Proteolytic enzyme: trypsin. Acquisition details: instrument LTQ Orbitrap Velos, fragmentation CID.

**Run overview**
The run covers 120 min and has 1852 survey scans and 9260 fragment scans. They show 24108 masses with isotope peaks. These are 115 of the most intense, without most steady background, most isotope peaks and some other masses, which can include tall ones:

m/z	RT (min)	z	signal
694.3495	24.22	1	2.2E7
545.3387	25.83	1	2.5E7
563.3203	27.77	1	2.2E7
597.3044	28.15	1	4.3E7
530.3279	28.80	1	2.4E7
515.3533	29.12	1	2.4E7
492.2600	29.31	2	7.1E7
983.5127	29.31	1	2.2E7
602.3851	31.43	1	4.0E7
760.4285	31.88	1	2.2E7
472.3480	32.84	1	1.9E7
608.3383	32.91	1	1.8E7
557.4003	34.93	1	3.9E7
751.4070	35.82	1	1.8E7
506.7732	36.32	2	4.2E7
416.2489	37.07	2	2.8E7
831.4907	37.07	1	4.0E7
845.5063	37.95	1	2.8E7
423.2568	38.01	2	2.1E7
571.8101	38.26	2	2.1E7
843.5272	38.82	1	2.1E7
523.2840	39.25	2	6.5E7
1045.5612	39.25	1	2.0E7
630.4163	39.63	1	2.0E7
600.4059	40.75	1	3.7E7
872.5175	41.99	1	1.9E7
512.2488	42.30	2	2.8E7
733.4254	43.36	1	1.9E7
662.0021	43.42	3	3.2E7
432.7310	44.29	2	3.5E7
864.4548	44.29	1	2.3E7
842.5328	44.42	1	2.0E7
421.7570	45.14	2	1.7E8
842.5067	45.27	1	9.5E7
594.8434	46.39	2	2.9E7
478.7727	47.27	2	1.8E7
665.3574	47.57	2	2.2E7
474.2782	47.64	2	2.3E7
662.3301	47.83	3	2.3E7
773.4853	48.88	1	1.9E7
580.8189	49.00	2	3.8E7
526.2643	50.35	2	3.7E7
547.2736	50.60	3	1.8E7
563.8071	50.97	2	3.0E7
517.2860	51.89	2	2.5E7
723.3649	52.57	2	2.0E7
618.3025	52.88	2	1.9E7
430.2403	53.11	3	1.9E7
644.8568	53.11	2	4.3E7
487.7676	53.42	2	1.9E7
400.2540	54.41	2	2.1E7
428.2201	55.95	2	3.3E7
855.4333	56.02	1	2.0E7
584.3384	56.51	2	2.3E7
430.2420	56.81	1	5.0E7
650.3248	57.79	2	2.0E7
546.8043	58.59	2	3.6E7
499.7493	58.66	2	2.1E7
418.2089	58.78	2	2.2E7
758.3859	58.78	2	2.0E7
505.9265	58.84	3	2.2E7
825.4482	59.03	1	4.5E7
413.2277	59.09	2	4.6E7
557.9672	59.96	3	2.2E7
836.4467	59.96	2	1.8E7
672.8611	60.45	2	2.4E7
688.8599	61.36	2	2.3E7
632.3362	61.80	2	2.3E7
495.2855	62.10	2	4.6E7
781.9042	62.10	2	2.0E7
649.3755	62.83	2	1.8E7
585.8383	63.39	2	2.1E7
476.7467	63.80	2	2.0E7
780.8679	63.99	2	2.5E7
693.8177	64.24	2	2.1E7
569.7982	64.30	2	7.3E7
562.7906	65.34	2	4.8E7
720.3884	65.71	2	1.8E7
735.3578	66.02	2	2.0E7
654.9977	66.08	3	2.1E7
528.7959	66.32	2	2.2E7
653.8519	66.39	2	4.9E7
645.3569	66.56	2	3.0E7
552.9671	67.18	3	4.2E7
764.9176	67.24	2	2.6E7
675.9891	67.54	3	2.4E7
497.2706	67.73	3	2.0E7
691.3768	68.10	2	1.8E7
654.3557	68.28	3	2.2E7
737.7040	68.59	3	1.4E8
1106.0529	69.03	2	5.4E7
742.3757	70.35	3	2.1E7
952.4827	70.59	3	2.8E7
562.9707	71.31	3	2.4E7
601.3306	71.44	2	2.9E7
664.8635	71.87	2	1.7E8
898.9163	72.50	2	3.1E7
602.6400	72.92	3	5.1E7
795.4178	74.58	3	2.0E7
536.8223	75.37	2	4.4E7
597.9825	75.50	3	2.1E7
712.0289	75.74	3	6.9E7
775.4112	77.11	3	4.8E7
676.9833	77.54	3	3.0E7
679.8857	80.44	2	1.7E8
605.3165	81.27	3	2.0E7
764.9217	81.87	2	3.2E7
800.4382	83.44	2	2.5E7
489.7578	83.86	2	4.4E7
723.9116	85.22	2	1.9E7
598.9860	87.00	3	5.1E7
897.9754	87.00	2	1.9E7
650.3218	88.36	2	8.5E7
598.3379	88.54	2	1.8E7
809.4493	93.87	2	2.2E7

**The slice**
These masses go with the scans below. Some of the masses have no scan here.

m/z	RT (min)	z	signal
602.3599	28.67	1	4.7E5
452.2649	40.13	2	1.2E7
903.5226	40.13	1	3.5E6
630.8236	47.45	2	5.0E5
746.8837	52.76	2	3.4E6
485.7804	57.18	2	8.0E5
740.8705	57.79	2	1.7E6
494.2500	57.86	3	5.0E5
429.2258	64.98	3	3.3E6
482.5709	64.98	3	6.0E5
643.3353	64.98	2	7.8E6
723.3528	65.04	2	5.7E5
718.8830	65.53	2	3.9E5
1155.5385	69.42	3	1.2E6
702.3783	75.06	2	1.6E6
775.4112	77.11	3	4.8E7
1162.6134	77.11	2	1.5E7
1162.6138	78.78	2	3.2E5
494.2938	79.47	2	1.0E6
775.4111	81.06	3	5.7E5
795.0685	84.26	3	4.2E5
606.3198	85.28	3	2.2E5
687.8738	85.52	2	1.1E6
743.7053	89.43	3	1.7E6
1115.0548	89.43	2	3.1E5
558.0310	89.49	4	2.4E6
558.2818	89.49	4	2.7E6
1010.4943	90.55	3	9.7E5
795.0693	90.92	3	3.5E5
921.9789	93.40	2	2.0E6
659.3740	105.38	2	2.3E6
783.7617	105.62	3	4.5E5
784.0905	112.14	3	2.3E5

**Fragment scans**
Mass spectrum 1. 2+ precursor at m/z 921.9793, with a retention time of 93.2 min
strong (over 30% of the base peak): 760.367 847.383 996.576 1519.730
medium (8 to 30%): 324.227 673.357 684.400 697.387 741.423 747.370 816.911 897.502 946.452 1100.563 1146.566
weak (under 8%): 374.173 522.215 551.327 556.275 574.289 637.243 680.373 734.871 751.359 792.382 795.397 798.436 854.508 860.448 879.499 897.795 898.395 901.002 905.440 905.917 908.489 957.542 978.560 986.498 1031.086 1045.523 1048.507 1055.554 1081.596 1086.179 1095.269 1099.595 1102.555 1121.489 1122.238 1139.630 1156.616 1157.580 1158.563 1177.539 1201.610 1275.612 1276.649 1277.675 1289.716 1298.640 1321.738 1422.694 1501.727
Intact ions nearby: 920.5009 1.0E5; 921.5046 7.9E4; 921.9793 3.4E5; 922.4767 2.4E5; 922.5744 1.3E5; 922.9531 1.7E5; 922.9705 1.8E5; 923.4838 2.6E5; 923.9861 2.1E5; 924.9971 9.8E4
Proposed peptide: PLIPFETVVPIDDEMK
Posterior probability: 99%
Matched peaks: 1519.730 = y13; 847.383 = y7; 760.367 = y13²⁺; 996.576 = b9; 946.452 = y8; 816.911 = y14²⁺; 324.227 = b3; 1146.566 = y10; 673.357 = internal PFETVV; 897.502 = b8; 697.387 = b6; 574.289 = internal PFETV; 1045.523 = y9; 798.436 = b7; 637.243 = y5; 1275.612 = y11; 978.560 = b9-H2O; 751.359 = y13-H2O²⁺; 374.173 = internal PFE; 879.499 = b8-H2O; 1501.727 = y13-H2O; 522.215 = y4; 1321.738 = b12; 1422.694 = y12

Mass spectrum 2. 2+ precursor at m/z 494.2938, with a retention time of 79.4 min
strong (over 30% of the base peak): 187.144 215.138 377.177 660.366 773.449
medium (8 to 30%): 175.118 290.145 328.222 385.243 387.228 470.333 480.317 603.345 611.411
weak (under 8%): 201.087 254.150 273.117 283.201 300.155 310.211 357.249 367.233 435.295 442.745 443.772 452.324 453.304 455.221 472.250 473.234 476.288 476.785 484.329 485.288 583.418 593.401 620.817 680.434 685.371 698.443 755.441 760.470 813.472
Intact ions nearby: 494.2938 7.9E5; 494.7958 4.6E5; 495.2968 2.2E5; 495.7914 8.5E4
Proposed peptide: TLLGLLSDR
Posterior probability: 99%
Matched peaks: 773.449 = y7; 660.366 = y6; 187.144 = a2; 377.177 = y3; 215.138 = b2; 387.228 = y7²⁺; 611.411 = b6; 328.222 = b3; 480.317 = b5-H2O; 603.345 = y5; 385.243 = b4; 290.145 = y2; 175.118 = y1; 593.401 = b6-H2O; 472.250 = y4-H2O; 367.233 = b4-H2O; 698.443 = b7; 473.234 = y4-NH3; 485.288 = precursor-H2O²⁺; 310.211 = b3-H2O; 443.772 = y8²⁺; 813.472 = b8; 680.434 = b7-H2O; 273.117 = y2-NH3; 583.418 = a6; 357.249 = a4; 755.441 = y7-H2O

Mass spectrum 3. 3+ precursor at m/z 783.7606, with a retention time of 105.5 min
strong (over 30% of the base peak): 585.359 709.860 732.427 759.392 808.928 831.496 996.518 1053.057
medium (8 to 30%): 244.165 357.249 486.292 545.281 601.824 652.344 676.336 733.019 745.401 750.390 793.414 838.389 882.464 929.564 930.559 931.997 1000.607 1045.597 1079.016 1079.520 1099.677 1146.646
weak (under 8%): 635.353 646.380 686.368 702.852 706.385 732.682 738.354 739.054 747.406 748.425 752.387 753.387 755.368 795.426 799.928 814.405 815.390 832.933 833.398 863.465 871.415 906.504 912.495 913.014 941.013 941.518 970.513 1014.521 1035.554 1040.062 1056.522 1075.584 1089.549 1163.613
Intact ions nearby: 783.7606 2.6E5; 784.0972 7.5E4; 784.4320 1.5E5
Proposed peptide: VGITDFAQKEITDVVFVELPK selected as M+1
Posterior probability: 99%
Matched peaks: 759.392 = b14²⁺; 831.496 = y7; 732.427 = y6; 996.518 = b18²⁺; 709.860 = b13²⁺; 808.928 = b15²⁺; 1053.057 = b19²⁺; 585.359 = y5; 882.464 = b16²⁺; 357.249 = y3; 486.292 = y4; 931.997 = b17²⁺; 1146.646 = y10; 601.824 = b11²⁺; 1045.597 = y9; 930.559 = y8; 750.390 = b14-H2O²⁺; 545.281 = b10²⁺; 652.344 = b12²⁺; 244.165 = y2; 799.928 = b15-H2O²⁺; 686.368 = y12-NH3²⁺; 815.390 = b8-NH3; 1089.549 = b10; 814.405 = b8-H2O

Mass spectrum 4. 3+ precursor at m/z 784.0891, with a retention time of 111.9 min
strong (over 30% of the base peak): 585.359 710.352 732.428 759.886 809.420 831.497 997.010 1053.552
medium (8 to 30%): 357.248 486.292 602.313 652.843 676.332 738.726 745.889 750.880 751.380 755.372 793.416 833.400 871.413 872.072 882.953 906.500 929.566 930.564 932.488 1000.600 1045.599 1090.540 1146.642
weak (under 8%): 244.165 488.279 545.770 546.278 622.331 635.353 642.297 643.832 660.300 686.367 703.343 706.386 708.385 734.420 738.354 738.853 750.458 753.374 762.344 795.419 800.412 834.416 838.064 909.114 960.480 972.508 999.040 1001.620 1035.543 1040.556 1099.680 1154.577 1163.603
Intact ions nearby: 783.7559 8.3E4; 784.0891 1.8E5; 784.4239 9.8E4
Proposed peptide: VGITDFAQ[Deamidated]KEITDVVFVELPK selected as M+1
Posterior probability: 90%
Matched peaks: 759.886 = b14²⁺; 732.428 = y6; 831.497 = y7; 997.010 = b18²⁺; 710.352 = b13²⁺; 809.420 = b15²⁺; 585.359 = y5; 1053.552 = b19²⁺; 357.248 = y3; 932.488 = b17²⁺; 882.953 = b16²⁺; 486.292 = y4; 833.400 = b8; 930.564 = y8; 1146.642 = y10; 602.313 = b11²⁺; 1090.540 = b10; 652.843 = b12²⁺; 1045.599 = y9; 751.380 = b14-NH3²⁺; 750.880 = b14-H2O²⁺; 244.165 = y2; 686.367 = y12-NH3²⁺; 545.770 = b10²⁺; 800.412 = b15-H2O²⁺; 643.832 = b12-H2O²⁺

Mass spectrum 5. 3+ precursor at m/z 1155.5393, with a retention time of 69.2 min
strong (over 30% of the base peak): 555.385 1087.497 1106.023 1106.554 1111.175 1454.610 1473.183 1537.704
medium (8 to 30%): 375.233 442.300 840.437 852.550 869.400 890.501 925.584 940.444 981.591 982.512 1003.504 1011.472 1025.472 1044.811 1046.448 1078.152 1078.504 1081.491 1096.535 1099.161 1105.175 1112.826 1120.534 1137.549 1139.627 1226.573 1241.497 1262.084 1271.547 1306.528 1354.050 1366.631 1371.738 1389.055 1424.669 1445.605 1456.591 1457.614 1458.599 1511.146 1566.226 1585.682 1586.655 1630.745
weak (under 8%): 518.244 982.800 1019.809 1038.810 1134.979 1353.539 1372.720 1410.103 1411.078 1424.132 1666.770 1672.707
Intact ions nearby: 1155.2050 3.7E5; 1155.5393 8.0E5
Proposed peptide: KTLVLPTVESSSESTSGSSGAGEEMAAHDVEGEAI selected as M+2
Posterior probability: 90%
Matched peaks: 1473.183 = b30²⁺; 1537.704 = b31²⁺; 1454.610 = y30²⁺; 555.385 = b5; 1630.745 = b33²⁺; 1511.146 = y31²⁺; 1096.535 = b23²⁺; 1457.614 = y14; 852.550 = b8; 1003.504 = b21²⁺; 442.300 = b4; 1445.605 = y30-H2O²⁺; 1371.738 = b13; 1226.573 = b25²⁺; 869.400 = y8; 1011.472 = y10; 1262.084 = b26²⁺; 1046.448 = y22²⁺; 1271.547 = y12; 1566.226 = b32²⁺; 940.444 = y9; 1585.682 = y16; 1241.497 = y26²⁺; 981.591 = b9; 518.244 = y5; 1672.707 = y17

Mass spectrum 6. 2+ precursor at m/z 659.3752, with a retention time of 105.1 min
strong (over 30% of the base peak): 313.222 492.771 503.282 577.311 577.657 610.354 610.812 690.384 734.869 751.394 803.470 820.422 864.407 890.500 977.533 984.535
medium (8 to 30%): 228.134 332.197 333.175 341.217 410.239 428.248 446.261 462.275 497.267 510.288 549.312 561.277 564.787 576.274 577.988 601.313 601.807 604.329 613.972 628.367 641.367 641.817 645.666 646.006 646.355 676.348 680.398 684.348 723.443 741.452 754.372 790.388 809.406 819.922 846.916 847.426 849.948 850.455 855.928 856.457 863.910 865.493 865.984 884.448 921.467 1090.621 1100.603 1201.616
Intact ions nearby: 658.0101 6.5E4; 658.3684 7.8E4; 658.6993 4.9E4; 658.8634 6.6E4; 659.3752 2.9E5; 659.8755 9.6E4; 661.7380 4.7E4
Proposed peptide: VGALSSILDMIAK
Posterior probability: 99%
Matched peaks: 977.533 = y9; 690.384 = y6; 890.500 = y8; 803.470 = y7; 610.354 = b7-H2O; 313.222 = y3-H2O; 462.275 = y4; 628.367 = b7; 341.217 = b4; 410.239 = b5-H2O; 741.452 = b8; 1100.603 = b11; 1090.621 = y10; 428.248 = b5; 497.267 = b6-H2O; 723.443 = b8-H2O; 228.134 = b3

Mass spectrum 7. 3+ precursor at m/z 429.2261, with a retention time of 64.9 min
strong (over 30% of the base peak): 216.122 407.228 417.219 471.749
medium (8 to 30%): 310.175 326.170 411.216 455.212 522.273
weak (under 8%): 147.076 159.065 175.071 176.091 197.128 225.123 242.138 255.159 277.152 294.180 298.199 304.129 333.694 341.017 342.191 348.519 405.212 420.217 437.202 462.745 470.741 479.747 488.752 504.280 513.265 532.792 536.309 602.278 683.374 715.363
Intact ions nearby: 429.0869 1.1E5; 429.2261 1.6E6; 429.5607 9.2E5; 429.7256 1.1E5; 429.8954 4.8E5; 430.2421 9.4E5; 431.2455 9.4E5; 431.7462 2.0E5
Proposed peptide: ELTQ[Deamidated]FLKDYK
Posterior probability: 99%
Matched peaks: 407.228 = y6²⁺; 471.749 = y7²⁺; 522.273 = y8²⁺; 326.170 = b3-H2O; 310.175 = y2; 455.212 = b4-H2O; 225.123 = b2-H2O; 488.752 = b8²⁺; 479.747 = b8-H2O²⁺; 333.694 = y5²⁺; 277.152 = y4²⁺; 348.519 = y8³⁺; 462.745 = y7-H2O²⁺; 602.278 = b5-H2O; 715.363 = b6-H2O; 504.280 = internal FLKD; 513.265 = y8-H2O²⁺; 147.076 = y2-NH3²⁺

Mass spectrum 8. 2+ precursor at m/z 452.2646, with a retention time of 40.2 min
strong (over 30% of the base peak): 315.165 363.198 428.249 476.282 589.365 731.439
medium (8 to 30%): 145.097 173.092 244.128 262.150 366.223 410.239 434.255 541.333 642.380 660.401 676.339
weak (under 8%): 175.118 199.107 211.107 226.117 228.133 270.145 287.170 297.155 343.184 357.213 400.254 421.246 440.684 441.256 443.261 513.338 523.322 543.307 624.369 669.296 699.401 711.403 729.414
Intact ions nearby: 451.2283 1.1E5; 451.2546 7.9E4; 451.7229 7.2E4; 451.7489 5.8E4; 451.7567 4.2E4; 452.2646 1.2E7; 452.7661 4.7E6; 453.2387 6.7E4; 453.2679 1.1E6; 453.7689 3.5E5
Proposed peptide: TAAAIITSR
Posterior probability: 99%
Matched peaks: 476.282 = y4; 428.249 = b5; 731.439 = y7; 589.365 = y5; 315.165 = b4; 363.198 = y3; 660.401 = y6; 541.333 = b6; 262.150 = y2; 173.092 = b2; 244.128 = b3; 145.097 = a2; 410.239 = b5-H2O; 642.380 = b7; 366.223 = y7²⁺; 400.254 = a5; 297.155 = b4-H2O; 287.170 = a4; 523.322 = b6-H2O; 175.118 = y1; 624.369 = b7-H2O; 443.261 = precursor-H2O²⁺; 729.414 = b8; 226.117 = b3-H2O; 711.403 = b8-H2O; 513.338 = a6

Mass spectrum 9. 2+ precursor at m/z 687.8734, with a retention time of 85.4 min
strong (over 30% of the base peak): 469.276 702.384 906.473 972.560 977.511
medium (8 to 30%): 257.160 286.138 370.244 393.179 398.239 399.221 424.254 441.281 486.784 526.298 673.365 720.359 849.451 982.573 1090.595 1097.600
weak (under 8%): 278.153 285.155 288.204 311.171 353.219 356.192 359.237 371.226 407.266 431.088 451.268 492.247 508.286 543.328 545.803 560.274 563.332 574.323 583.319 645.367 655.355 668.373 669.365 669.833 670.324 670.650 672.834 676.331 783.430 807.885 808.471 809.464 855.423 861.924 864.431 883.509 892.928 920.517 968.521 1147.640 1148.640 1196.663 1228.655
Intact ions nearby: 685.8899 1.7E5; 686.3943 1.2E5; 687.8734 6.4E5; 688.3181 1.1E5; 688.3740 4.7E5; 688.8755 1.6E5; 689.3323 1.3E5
Proposed peptide: AGGVLAGFPIVDMK
Posterior probability: 99%
Matched peaks: 906.473 = y8; 469.276 = b6; 977.511 = y9; 702.384 = y6; 1090.595 = y10; 673.365 = b8; 849.451 = y7; 398.239 = b5; 441.281 = a6; 393.179 = y3; 526.298 = b7; 982.573 = b11; 370.244 = a5; 1097.600 = b12; 257.160 = a4; 285.155 = b4; 278.153 = y2; 492.247 = y4; 508.286 = b7-H2O; 655.355 = b8-H2O; 451.268 = b6-H2O; 883.509 = b10; 545.803 = y10²⁺; 645.367 = a8

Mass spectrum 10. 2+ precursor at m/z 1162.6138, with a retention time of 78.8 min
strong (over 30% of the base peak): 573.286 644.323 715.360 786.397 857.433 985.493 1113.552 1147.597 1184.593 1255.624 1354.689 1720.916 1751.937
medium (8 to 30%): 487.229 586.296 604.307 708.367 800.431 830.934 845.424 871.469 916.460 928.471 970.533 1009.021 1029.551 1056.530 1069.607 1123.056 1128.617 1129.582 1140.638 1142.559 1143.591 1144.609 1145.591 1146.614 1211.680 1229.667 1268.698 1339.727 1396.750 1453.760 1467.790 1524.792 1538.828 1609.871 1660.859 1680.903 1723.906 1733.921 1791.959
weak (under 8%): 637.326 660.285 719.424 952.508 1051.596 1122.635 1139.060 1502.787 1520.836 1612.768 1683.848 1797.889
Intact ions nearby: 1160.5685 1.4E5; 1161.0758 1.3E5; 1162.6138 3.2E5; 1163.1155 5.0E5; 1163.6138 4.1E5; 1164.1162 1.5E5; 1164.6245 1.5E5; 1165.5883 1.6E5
Proposed peptide: FGVSAAAPVAVVAAGAGAAAAAPAEEK
Posterior probability: 99%
Matched peaks: 1720.916 = y20; 573.286 = y5; 1113.552 = y13; 985.493 = y11; 644.323 = y6; 1751.937 = b22; 1255.624 = y15; 1184.593 = y14; 786.397 = y8; 1354.689 = y16; 857.433 = y9; 715.360 = y7; 1056.530 = y12; 1680.903 = b21; 1339.727 = b16; 1211.680 = b14; 1069.607 = b12; 1538.828 = b19; 1453.760 = y17; 928.471 = y10; 1609.871 = b20; 970.533 = b11; 1140.638 = b13; 1524.792 = y18; 1467.790 = b18; 604.307 = b7; 586.296 = b7-H2O; 1791.959 = y21; 1268.698 = b15; 1733.921 = b22-H2O; 800.431 = b9; 1396.750 = b17; 871.469 = b10; 1051.596 = b12-H2O; 1122.635 = b13-H2O

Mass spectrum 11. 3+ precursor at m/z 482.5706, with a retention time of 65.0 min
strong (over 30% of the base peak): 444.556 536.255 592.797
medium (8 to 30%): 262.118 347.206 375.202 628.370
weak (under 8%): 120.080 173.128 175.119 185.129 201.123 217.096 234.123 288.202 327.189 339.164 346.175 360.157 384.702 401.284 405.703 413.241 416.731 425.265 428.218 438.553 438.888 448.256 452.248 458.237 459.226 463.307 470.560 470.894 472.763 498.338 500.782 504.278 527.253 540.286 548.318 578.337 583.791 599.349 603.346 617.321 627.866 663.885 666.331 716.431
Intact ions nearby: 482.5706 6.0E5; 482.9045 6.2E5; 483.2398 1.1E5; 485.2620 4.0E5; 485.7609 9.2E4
Proposed peptide: GGFITDSDLDHLR
Posterior probability: 99%
Matched peaks: 536.255 = y9²⁺; 592.797 = y10²⁺; 444.556 = y11³⁺; 375.202 = b4; 347.206 = a4; 262.118 = b3; 666.331 = y11²⁺; 428.218 = y7²⁺; 458.237 = b5-H2O; 120.080 = imm(F); 583.791 = y10-H2O²⁺; 327.189 = y5²⁺; 540.286 = y4; 288.202 = y2; 527.253 = y9-H2O²⁺; 234.123 = a3; 175.119 = y1; 384.702 = y6²⁺; 425.265 = y3

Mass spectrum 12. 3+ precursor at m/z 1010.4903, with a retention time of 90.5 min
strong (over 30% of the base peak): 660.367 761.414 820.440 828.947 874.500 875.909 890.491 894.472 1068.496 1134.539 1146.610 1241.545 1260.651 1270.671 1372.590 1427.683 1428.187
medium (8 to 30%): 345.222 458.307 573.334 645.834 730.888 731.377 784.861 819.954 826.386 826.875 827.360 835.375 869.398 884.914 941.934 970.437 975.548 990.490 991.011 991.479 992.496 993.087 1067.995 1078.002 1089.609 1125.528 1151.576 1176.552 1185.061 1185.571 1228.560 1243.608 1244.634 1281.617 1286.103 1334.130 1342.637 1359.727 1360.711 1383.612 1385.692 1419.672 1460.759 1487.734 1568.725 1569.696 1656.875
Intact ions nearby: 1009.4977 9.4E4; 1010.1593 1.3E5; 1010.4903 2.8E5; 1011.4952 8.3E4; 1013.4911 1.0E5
Proposed peptide: AYEDGFMKGEIMPVTVNGNTITSDLGIR selected as M+1
Posterior probability: 99%
Matched peaks: 828.947 = y16²⁺; 761.414 = y7; 1372.590 = b12; 1428.187 = b27²⁺+i; 1260.651 = y12; 875.909 = b16-H2O²⁺; 660.367 = y6; 1146.610 = y11; 1241.545 = b11; 894.472 = y17²⁺; 820.440 = y16-NH3²⁺; 1427.683 = b27²⁺; 1134.539 = b21²⁺; 874.500 = y8; 941.934 = b17²⁺; 1185.571 = b22²⁺+i; 1342.637 = b25²⁺; 975.548 = y9; 730.888 = y14²⁺; 573.334 = y5; 1568.725 = b14; 1125.528 = b21-H2O²⁺; 1078.002 = b20²⁺; 784.861 = b14²⁺; 1185.061 = b22²⁺; 458.307 = y4; 884.914 = b16²⁺; 835.375 = b15²⁺; 1460.759 = y14; 819.954 = y16-H2O²⁺; 970.437 = b18²⁺; 826.386 = b15-H2O²⁺; 1334.130 = b25-NH3²⁺; 826.875 = b15-NH3²⁺; 1243.608 = y12-NH3; 345.222 = y3; 1089.609 = y10; 1286.103 = b24²⁺; 1359.727 = y13; 1656.875 = y16; 1176.552 = b22-NH3²⁺; 1228.560 = b23²⁺

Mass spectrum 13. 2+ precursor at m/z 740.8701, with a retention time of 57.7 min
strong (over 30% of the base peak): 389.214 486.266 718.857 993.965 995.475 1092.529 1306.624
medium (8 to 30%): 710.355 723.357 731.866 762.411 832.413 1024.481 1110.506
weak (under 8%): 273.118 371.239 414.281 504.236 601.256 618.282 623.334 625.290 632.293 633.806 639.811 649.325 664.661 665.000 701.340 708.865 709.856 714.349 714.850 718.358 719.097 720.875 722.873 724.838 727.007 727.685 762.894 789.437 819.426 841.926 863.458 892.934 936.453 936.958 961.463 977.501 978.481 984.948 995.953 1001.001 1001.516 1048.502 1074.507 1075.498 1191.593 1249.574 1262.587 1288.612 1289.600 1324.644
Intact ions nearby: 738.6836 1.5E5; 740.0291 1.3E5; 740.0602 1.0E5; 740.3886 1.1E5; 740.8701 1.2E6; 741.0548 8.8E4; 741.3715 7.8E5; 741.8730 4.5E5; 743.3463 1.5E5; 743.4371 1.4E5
Proposed peptide: TIRDYLTNDVDR
Posterior probability: 99%
Matched peaks: 1092.529 = b9; 389.214 = y3; 1306.624 = b11; 995.475 = y8; 486.266 = b4; 1110.506 = y9; 762.411 = b6; 731.866 = precursor-H2O²⁺; 832.413 = y7; 371.239 = b3; 1191.593 = b10; 1249.574 = y10-NH3; 977.501 = b8; 1075.498 = b9-NH3; 649.325 = b5; 863.458 = b7; 618.282 = y5; 633.806 = y10²⁺; 625.290 = y10-NH3²⁺; 1289.600 = b11-NH3; 1074.507 = b9-H2O; 504.236 = y4; 1288.612 = b11-H2O; 273.118 = y2-NH3; 601.256 = y5-NH3

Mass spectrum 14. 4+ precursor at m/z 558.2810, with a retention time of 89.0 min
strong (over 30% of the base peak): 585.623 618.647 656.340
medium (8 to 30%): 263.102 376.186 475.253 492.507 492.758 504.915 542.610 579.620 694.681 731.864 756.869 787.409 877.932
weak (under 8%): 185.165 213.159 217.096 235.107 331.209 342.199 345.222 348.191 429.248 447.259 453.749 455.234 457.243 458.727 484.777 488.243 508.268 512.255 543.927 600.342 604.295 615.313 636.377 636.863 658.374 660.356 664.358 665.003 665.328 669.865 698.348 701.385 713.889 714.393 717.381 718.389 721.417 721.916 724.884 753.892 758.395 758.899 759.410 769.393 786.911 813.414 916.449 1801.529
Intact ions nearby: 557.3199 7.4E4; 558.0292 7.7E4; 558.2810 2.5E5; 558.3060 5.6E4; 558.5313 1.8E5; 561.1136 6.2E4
Proposed peptide: FDIVEIPEEFKEEASKYR selected as M+1
Posterior probability: 90%
Matched peaks: 618.647 = y15³⁺; 656.340 = y16³⁺; 585.623 = y14³⁺; 504.915 = y12³⁺; 542.610 = y13³⁺; 756.869 = y12²⁺; 263.102 = b2; 376.186 = b3; 492.507 = y16⁴⁺; 492.758 = y16⁴⁺+i; 694.681 = y17³⁺; 877.932 = y14²⁺; 475.253 = b4; 235.107 = a2; 447.259 = a4; 457.243 = b4-H2O; 813.414 = y13²⁺; 213.159 = internal IV; 185.165 = internal IV-CO; 604.295 = b5; 718.389 = b6+i; 342.199 = internal IVE; 348.191 = a3; 717.381 = b6

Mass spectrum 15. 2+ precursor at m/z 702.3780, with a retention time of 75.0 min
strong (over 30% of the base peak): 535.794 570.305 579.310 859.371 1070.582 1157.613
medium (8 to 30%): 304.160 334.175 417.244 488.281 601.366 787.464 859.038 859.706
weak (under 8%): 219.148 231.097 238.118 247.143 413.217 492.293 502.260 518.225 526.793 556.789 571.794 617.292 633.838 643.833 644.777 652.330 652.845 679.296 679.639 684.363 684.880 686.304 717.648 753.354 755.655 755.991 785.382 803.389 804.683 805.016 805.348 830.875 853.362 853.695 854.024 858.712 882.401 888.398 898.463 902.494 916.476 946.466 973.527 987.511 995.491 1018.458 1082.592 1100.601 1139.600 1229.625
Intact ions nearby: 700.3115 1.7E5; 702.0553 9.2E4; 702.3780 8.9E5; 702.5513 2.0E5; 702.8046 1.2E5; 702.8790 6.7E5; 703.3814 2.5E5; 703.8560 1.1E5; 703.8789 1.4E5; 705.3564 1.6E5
Proposed peptide: VFSPADSVLAIER
Posterior probability: 99%
Matched peaks: 570.305 = y11-H2O²⁺; 579.310 = y11²⁺; 1070.582 = y10; 535.794 = y10²⁺; 1157.613 = y11; 334.175 = b3; 488.281 = y4; 601.366 = y5; 417.244 = y3; 304.160 = y2; 787.464 = y7; 902.494 = y8; 916.476 = b9; 1100.601 = b11; 987.511 = b10; 219.148 = a2; 247.143 = b2; 803.389 = b8; 617.292 = b6; 973.527 = y9; 652.845 = y12²⁺; 898.463 = b9-H2O; 1082.592 = b11-H2O; 785.382 = b8-H2O; 502.260 = b5; 643.833 = y12-H2O²⁺; 526.793 = y10-H2O²⁺; 413.217 = b4-H2O; 1139.600 = y11-H2O

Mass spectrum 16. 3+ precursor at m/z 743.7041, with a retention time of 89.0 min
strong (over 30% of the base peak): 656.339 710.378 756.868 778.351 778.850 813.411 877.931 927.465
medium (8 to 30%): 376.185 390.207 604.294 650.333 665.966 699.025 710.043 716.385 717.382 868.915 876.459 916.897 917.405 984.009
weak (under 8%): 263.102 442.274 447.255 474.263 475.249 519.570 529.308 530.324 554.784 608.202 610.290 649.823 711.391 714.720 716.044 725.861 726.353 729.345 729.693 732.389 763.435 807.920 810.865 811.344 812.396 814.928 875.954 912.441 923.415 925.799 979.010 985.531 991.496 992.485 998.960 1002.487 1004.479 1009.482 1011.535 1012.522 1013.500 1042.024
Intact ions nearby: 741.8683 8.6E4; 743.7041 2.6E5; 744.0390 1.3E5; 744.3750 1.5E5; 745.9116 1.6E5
Proposed peptide: FDIVEIPEEFKEEASKYR
Posterior probability: 90%
Matched peaks: 877.931 = y14²⁺; 927.465 = y15²⁺; 756.868 = y12²⁺; 813.411 = y13²⁺; 656.339 = y16³⁺; 984.009 = y16²⁺; 376.185 = b3; 717.382 = b6; 868.915 = y14-H2O²⁺; 604.294 = b5; 475.249 = b4; 263.102 = b2; 447.255 = a4

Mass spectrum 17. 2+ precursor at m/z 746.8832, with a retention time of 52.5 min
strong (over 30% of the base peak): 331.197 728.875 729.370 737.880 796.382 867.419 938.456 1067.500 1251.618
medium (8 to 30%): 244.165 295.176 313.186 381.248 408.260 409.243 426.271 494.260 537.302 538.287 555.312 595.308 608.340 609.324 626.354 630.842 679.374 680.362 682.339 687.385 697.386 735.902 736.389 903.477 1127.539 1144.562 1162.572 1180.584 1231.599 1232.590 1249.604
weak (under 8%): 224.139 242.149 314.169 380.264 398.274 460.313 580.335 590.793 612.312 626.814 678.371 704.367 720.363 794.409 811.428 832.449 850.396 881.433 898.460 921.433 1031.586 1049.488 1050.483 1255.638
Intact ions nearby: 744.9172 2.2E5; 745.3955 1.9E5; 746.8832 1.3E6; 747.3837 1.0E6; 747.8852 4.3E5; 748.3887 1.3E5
Proposed peptide: QLAIEAANSTYSPK
Posterior probability: 99%
Matched peaks: 1067.500 = y10; 938.456 = y9; 867.419 = y8; 796.382 = y7; 737.880 = precursor-H2O²⁺; 331.197 = y3; 1251.618 = y12; 1180.584 = y11; 682.339 = y6; 609.324 = b6-NH3; 537.302 = b5-H2O; 1162.572 = b11; 409.243 = b4-NH3; 538.287 = b5-NH3; 313.186 = b3; 680.362 = b7-NH3; 426.271 = b4; 626.354 = b6; 1144.562 = b11-H2O; 697.386 = b7; 494.260 = y4; 555.312 = b5; 595.308 = y5; 1249.604 = b12; 408.260 = b4-H2O; 244.165 = y2; 1231.599 = b12-H2O; 608.340 = b6-H2O; 295.176 = b3-H2O; 679.374 = b7-H2O; 242.149 = b2; 590.793 = y11²⁺; 881.433 = b9-NH3; 811.428 = b8; 314.169 = y3-NH3; 921.433 = y9-NH3; 794.409 = b8-NH3; 1049.488 = y10-H2O; 398.274 = a4; 898.460 = b9; 224.139 = b2-H2O; 850.396 = y8-NH3

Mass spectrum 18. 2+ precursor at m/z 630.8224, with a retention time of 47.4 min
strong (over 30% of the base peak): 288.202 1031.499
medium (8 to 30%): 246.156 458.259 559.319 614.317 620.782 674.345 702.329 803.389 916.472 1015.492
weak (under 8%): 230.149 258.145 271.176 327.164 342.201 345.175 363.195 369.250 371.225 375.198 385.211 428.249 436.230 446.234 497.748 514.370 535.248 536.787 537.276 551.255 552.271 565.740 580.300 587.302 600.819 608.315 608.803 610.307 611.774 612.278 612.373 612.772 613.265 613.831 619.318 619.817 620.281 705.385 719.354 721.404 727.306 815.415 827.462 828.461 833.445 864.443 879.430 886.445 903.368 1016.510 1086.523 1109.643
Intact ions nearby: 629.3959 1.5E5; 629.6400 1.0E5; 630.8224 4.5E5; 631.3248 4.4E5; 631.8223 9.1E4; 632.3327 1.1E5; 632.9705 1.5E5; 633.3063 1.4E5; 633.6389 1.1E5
Proposed peptide: TKN[Deamidated]IQ[Deamidated]DIAEAR
Posterior probability: 99%
Matched peaks: 1031.499 = y9; 803.389 = y7; 916.472 = y8; 559.319 = y5; 674.345 = y6; 1015.492 = b9; 246.156 = y2; 458.259 = b4; 702.329 = b6; 230.149 = b2; 446.234 = y4; 345.175 = b3; 587.302 = b5; 580.300 = y10²⁺; 815.415 = b7; 375.198 = y3; 886.445 = b8; 1086.523 = b10; 327.164 = b3-H2O

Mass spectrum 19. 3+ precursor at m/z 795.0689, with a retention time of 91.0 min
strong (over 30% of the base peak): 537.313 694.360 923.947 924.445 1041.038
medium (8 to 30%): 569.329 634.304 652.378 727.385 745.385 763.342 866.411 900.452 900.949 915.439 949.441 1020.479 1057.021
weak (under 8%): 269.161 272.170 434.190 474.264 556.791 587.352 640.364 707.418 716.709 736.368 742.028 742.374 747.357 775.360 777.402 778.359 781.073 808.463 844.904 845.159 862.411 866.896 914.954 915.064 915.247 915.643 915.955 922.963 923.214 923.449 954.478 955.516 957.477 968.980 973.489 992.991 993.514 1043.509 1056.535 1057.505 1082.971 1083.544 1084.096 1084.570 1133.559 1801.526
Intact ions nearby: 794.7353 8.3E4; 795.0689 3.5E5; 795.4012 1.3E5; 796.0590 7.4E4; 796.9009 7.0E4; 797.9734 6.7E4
Proposed peptide: not identified

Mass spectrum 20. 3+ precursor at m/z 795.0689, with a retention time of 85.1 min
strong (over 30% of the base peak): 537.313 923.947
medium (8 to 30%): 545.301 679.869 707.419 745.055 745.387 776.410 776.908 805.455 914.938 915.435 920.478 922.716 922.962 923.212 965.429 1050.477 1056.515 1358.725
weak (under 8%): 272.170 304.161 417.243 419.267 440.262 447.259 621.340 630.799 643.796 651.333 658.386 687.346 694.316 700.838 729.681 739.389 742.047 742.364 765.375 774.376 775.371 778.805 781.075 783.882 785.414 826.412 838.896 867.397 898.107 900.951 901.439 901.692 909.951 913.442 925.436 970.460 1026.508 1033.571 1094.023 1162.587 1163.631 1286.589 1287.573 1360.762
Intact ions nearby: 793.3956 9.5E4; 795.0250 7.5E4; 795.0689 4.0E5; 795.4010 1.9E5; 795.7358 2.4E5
Proposed peptide: no peptide assigned

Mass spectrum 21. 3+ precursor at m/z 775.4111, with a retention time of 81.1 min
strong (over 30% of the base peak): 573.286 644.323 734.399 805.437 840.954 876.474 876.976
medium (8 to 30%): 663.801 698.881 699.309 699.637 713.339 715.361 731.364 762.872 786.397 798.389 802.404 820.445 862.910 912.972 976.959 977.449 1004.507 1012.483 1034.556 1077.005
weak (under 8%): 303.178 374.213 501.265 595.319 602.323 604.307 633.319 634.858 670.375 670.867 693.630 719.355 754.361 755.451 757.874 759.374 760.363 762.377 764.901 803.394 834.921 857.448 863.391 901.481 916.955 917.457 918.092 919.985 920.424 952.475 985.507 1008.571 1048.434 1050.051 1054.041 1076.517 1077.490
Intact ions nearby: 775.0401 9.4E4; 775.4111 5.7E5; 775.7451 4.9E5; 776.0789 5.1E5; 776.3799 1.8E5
Same neutral mass as scan 10, at another charge, but 2 min later. Shared peaks include that scan's b7, y5, y6, y7 and y8.
Proposed peptide: FGVSAAAPVAVVAAGAGAAAAAPAEEK
Posterior probability: 90%
Matched peaks: 573.286 = y5; 644.323 = y6; 715.361 = y7; 786.397 = y8; 604.307 = b7

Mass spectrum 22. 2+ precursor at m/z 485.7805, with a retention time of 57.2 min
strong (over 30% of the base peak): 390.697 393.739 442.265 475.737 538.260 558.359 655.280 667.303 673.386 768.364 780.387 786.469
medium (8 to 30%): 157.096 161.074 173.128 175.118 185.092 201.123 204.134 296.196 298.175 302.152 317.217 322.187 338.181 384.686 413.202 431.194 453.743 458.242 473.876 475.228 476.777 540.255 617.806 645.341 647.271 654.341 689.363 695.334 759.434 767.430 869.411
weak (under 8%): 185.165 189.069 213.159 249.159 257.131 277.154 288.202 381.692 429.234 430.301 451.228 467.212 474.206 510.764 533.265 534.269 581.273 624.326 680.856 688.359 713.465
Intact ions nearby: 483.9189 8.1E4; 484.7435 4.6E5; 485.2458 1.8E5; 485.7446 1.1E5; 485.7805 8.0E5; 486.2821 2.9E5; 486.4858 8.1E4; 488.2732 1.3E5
Proposed peptide: SPIDGAILGK
Posterior probability: 99%
Matched peaks: 673.386 = y7; 786.469 = y8; 442.265 = y9²⁺; 558.359 = y6; 393.739 = y8²⁺; 413.202 = b4; 298.175 = b3; 317.217 = y3; 204.134 = y2; 767.430 = b8; 476.777 = precursor-H2O²⁺; 185.092 = b2; 654.341 = b7; 157.096 = a2; 430.301 = y4

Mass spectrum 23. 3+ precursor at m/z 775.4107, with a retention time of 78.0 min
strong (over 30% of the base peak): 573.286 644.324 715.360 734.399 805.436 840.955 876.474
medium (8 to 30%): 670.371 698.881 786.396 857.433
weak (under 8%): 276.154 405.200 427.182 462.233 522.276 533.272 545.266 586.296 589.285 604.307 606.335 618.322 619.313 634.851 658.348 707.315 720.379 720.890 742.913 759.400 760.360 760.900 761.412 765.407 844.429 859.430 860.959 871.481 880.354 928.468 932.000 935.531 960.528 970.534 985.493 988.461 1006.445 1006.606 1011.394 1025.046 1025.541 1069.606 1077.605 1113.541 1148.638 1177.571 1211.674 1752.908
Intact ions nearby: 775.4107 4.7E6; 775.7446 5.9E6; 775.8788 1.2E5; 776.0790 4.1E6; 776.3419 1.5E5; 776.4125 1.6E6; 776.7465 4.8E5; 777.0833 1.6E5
Same precursor as scan 21, but 3 min earlier. Recurring here: that scan's b7, y5, y6, y7 and y8.
Proposed peptide: FGVSAAAPVAVVAAGAGAAAAAPAEEK
Posterior probability: 99%
Matched peaks: 573.286 = y5; 644.324 = y6; 715.360 = y7; 786.396 = y8; 857.433 = y9; 604.307 = b7; 985.493 = y11; 970.534 = b11; 533.272 = b6; 462.233 = b5; 586.296 = b7-H2O; 928.468 = y10; 276.154 = y2; 860.959 = y20²⁺; 1211.674 = b14; 932.000 = y22²⁺; 1069.606 = b12; 405.200 = y3; 427.182 = internal PAEE; 619.313 = y15-H2O²⁺; 1113.541 = y13

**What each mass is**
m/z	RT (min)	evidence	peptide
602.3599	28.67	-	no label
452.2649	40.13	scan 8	TAAAIITSR
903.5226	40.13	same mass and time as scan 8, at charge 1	TAAAIITSR
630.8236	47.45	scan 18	TKN[Deamidated]IQ[Deamidated]DIAEAR
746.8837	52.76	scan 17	QLAIEAANSTYSPK
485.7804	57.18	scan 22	SPIDGAILGK
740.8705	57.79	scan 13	TIRDYLTNDVDR
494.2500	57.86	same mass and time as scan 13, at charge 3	TIRDYLTNDVDR
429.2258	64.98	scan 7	ELTQ[Deamidated]FLKDYK
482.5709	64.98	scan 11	GGFITDSDLDHLR
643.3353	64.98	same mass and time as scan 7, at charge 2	ELTQ[Deamidated]FLKDYK
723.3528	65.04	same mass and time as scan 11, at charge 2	GGFITDSDLDHLR
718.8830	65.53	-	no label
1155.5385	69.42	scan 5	KTLVLPTVESSSESTSGSSGAGEEMAAHDVEGEAI selected as M+2
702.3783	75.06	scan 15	VFSPADSVLAIER
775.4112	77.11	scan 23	FGVSAAAPVAVVAAGAGAAAAAPAEEK
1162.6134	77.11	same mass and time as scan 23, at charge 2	FGVSAAAPVAVVAAGAGAAAAAPAEEK
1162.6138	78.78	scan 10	FGVSAAAPVAVVAAGAGAAAAAPAEEK
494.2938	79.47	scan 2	TLLGLLSDR
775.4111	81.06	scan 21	FGVSAAAPVAVVAAGAGAAAAAPAEEK
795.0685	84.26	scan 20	no label
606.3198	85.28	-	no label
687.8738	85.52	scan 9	AGGVLAGFPIVDMK
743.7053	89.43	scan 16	FDIVEIPEEFKEEASKYR
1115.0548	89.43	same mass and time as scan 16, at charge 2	FDIVEIPEEFKEEASKYR
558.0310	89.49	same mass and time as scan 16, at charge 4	FDIVEIPEEFKEEASKYR
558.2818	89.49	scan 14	FDIVEIPEEFKEEASKYR selected as M+1
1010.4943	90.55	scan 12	AYEDGFMKGEIMPVTVNGNTITSDLGIR selected as M+1
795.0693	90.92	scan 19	no label
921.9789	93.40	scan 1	PLIPFETVVPIDDEMK
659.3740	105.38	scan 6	VGALSSILDMIAK
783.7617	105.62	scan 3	VGITDFAQKEITDVVFVELPK selected as M+1
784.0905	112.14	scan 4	VGITDFAQ[Deamidated]KEITDVVFVELPK selected as M+1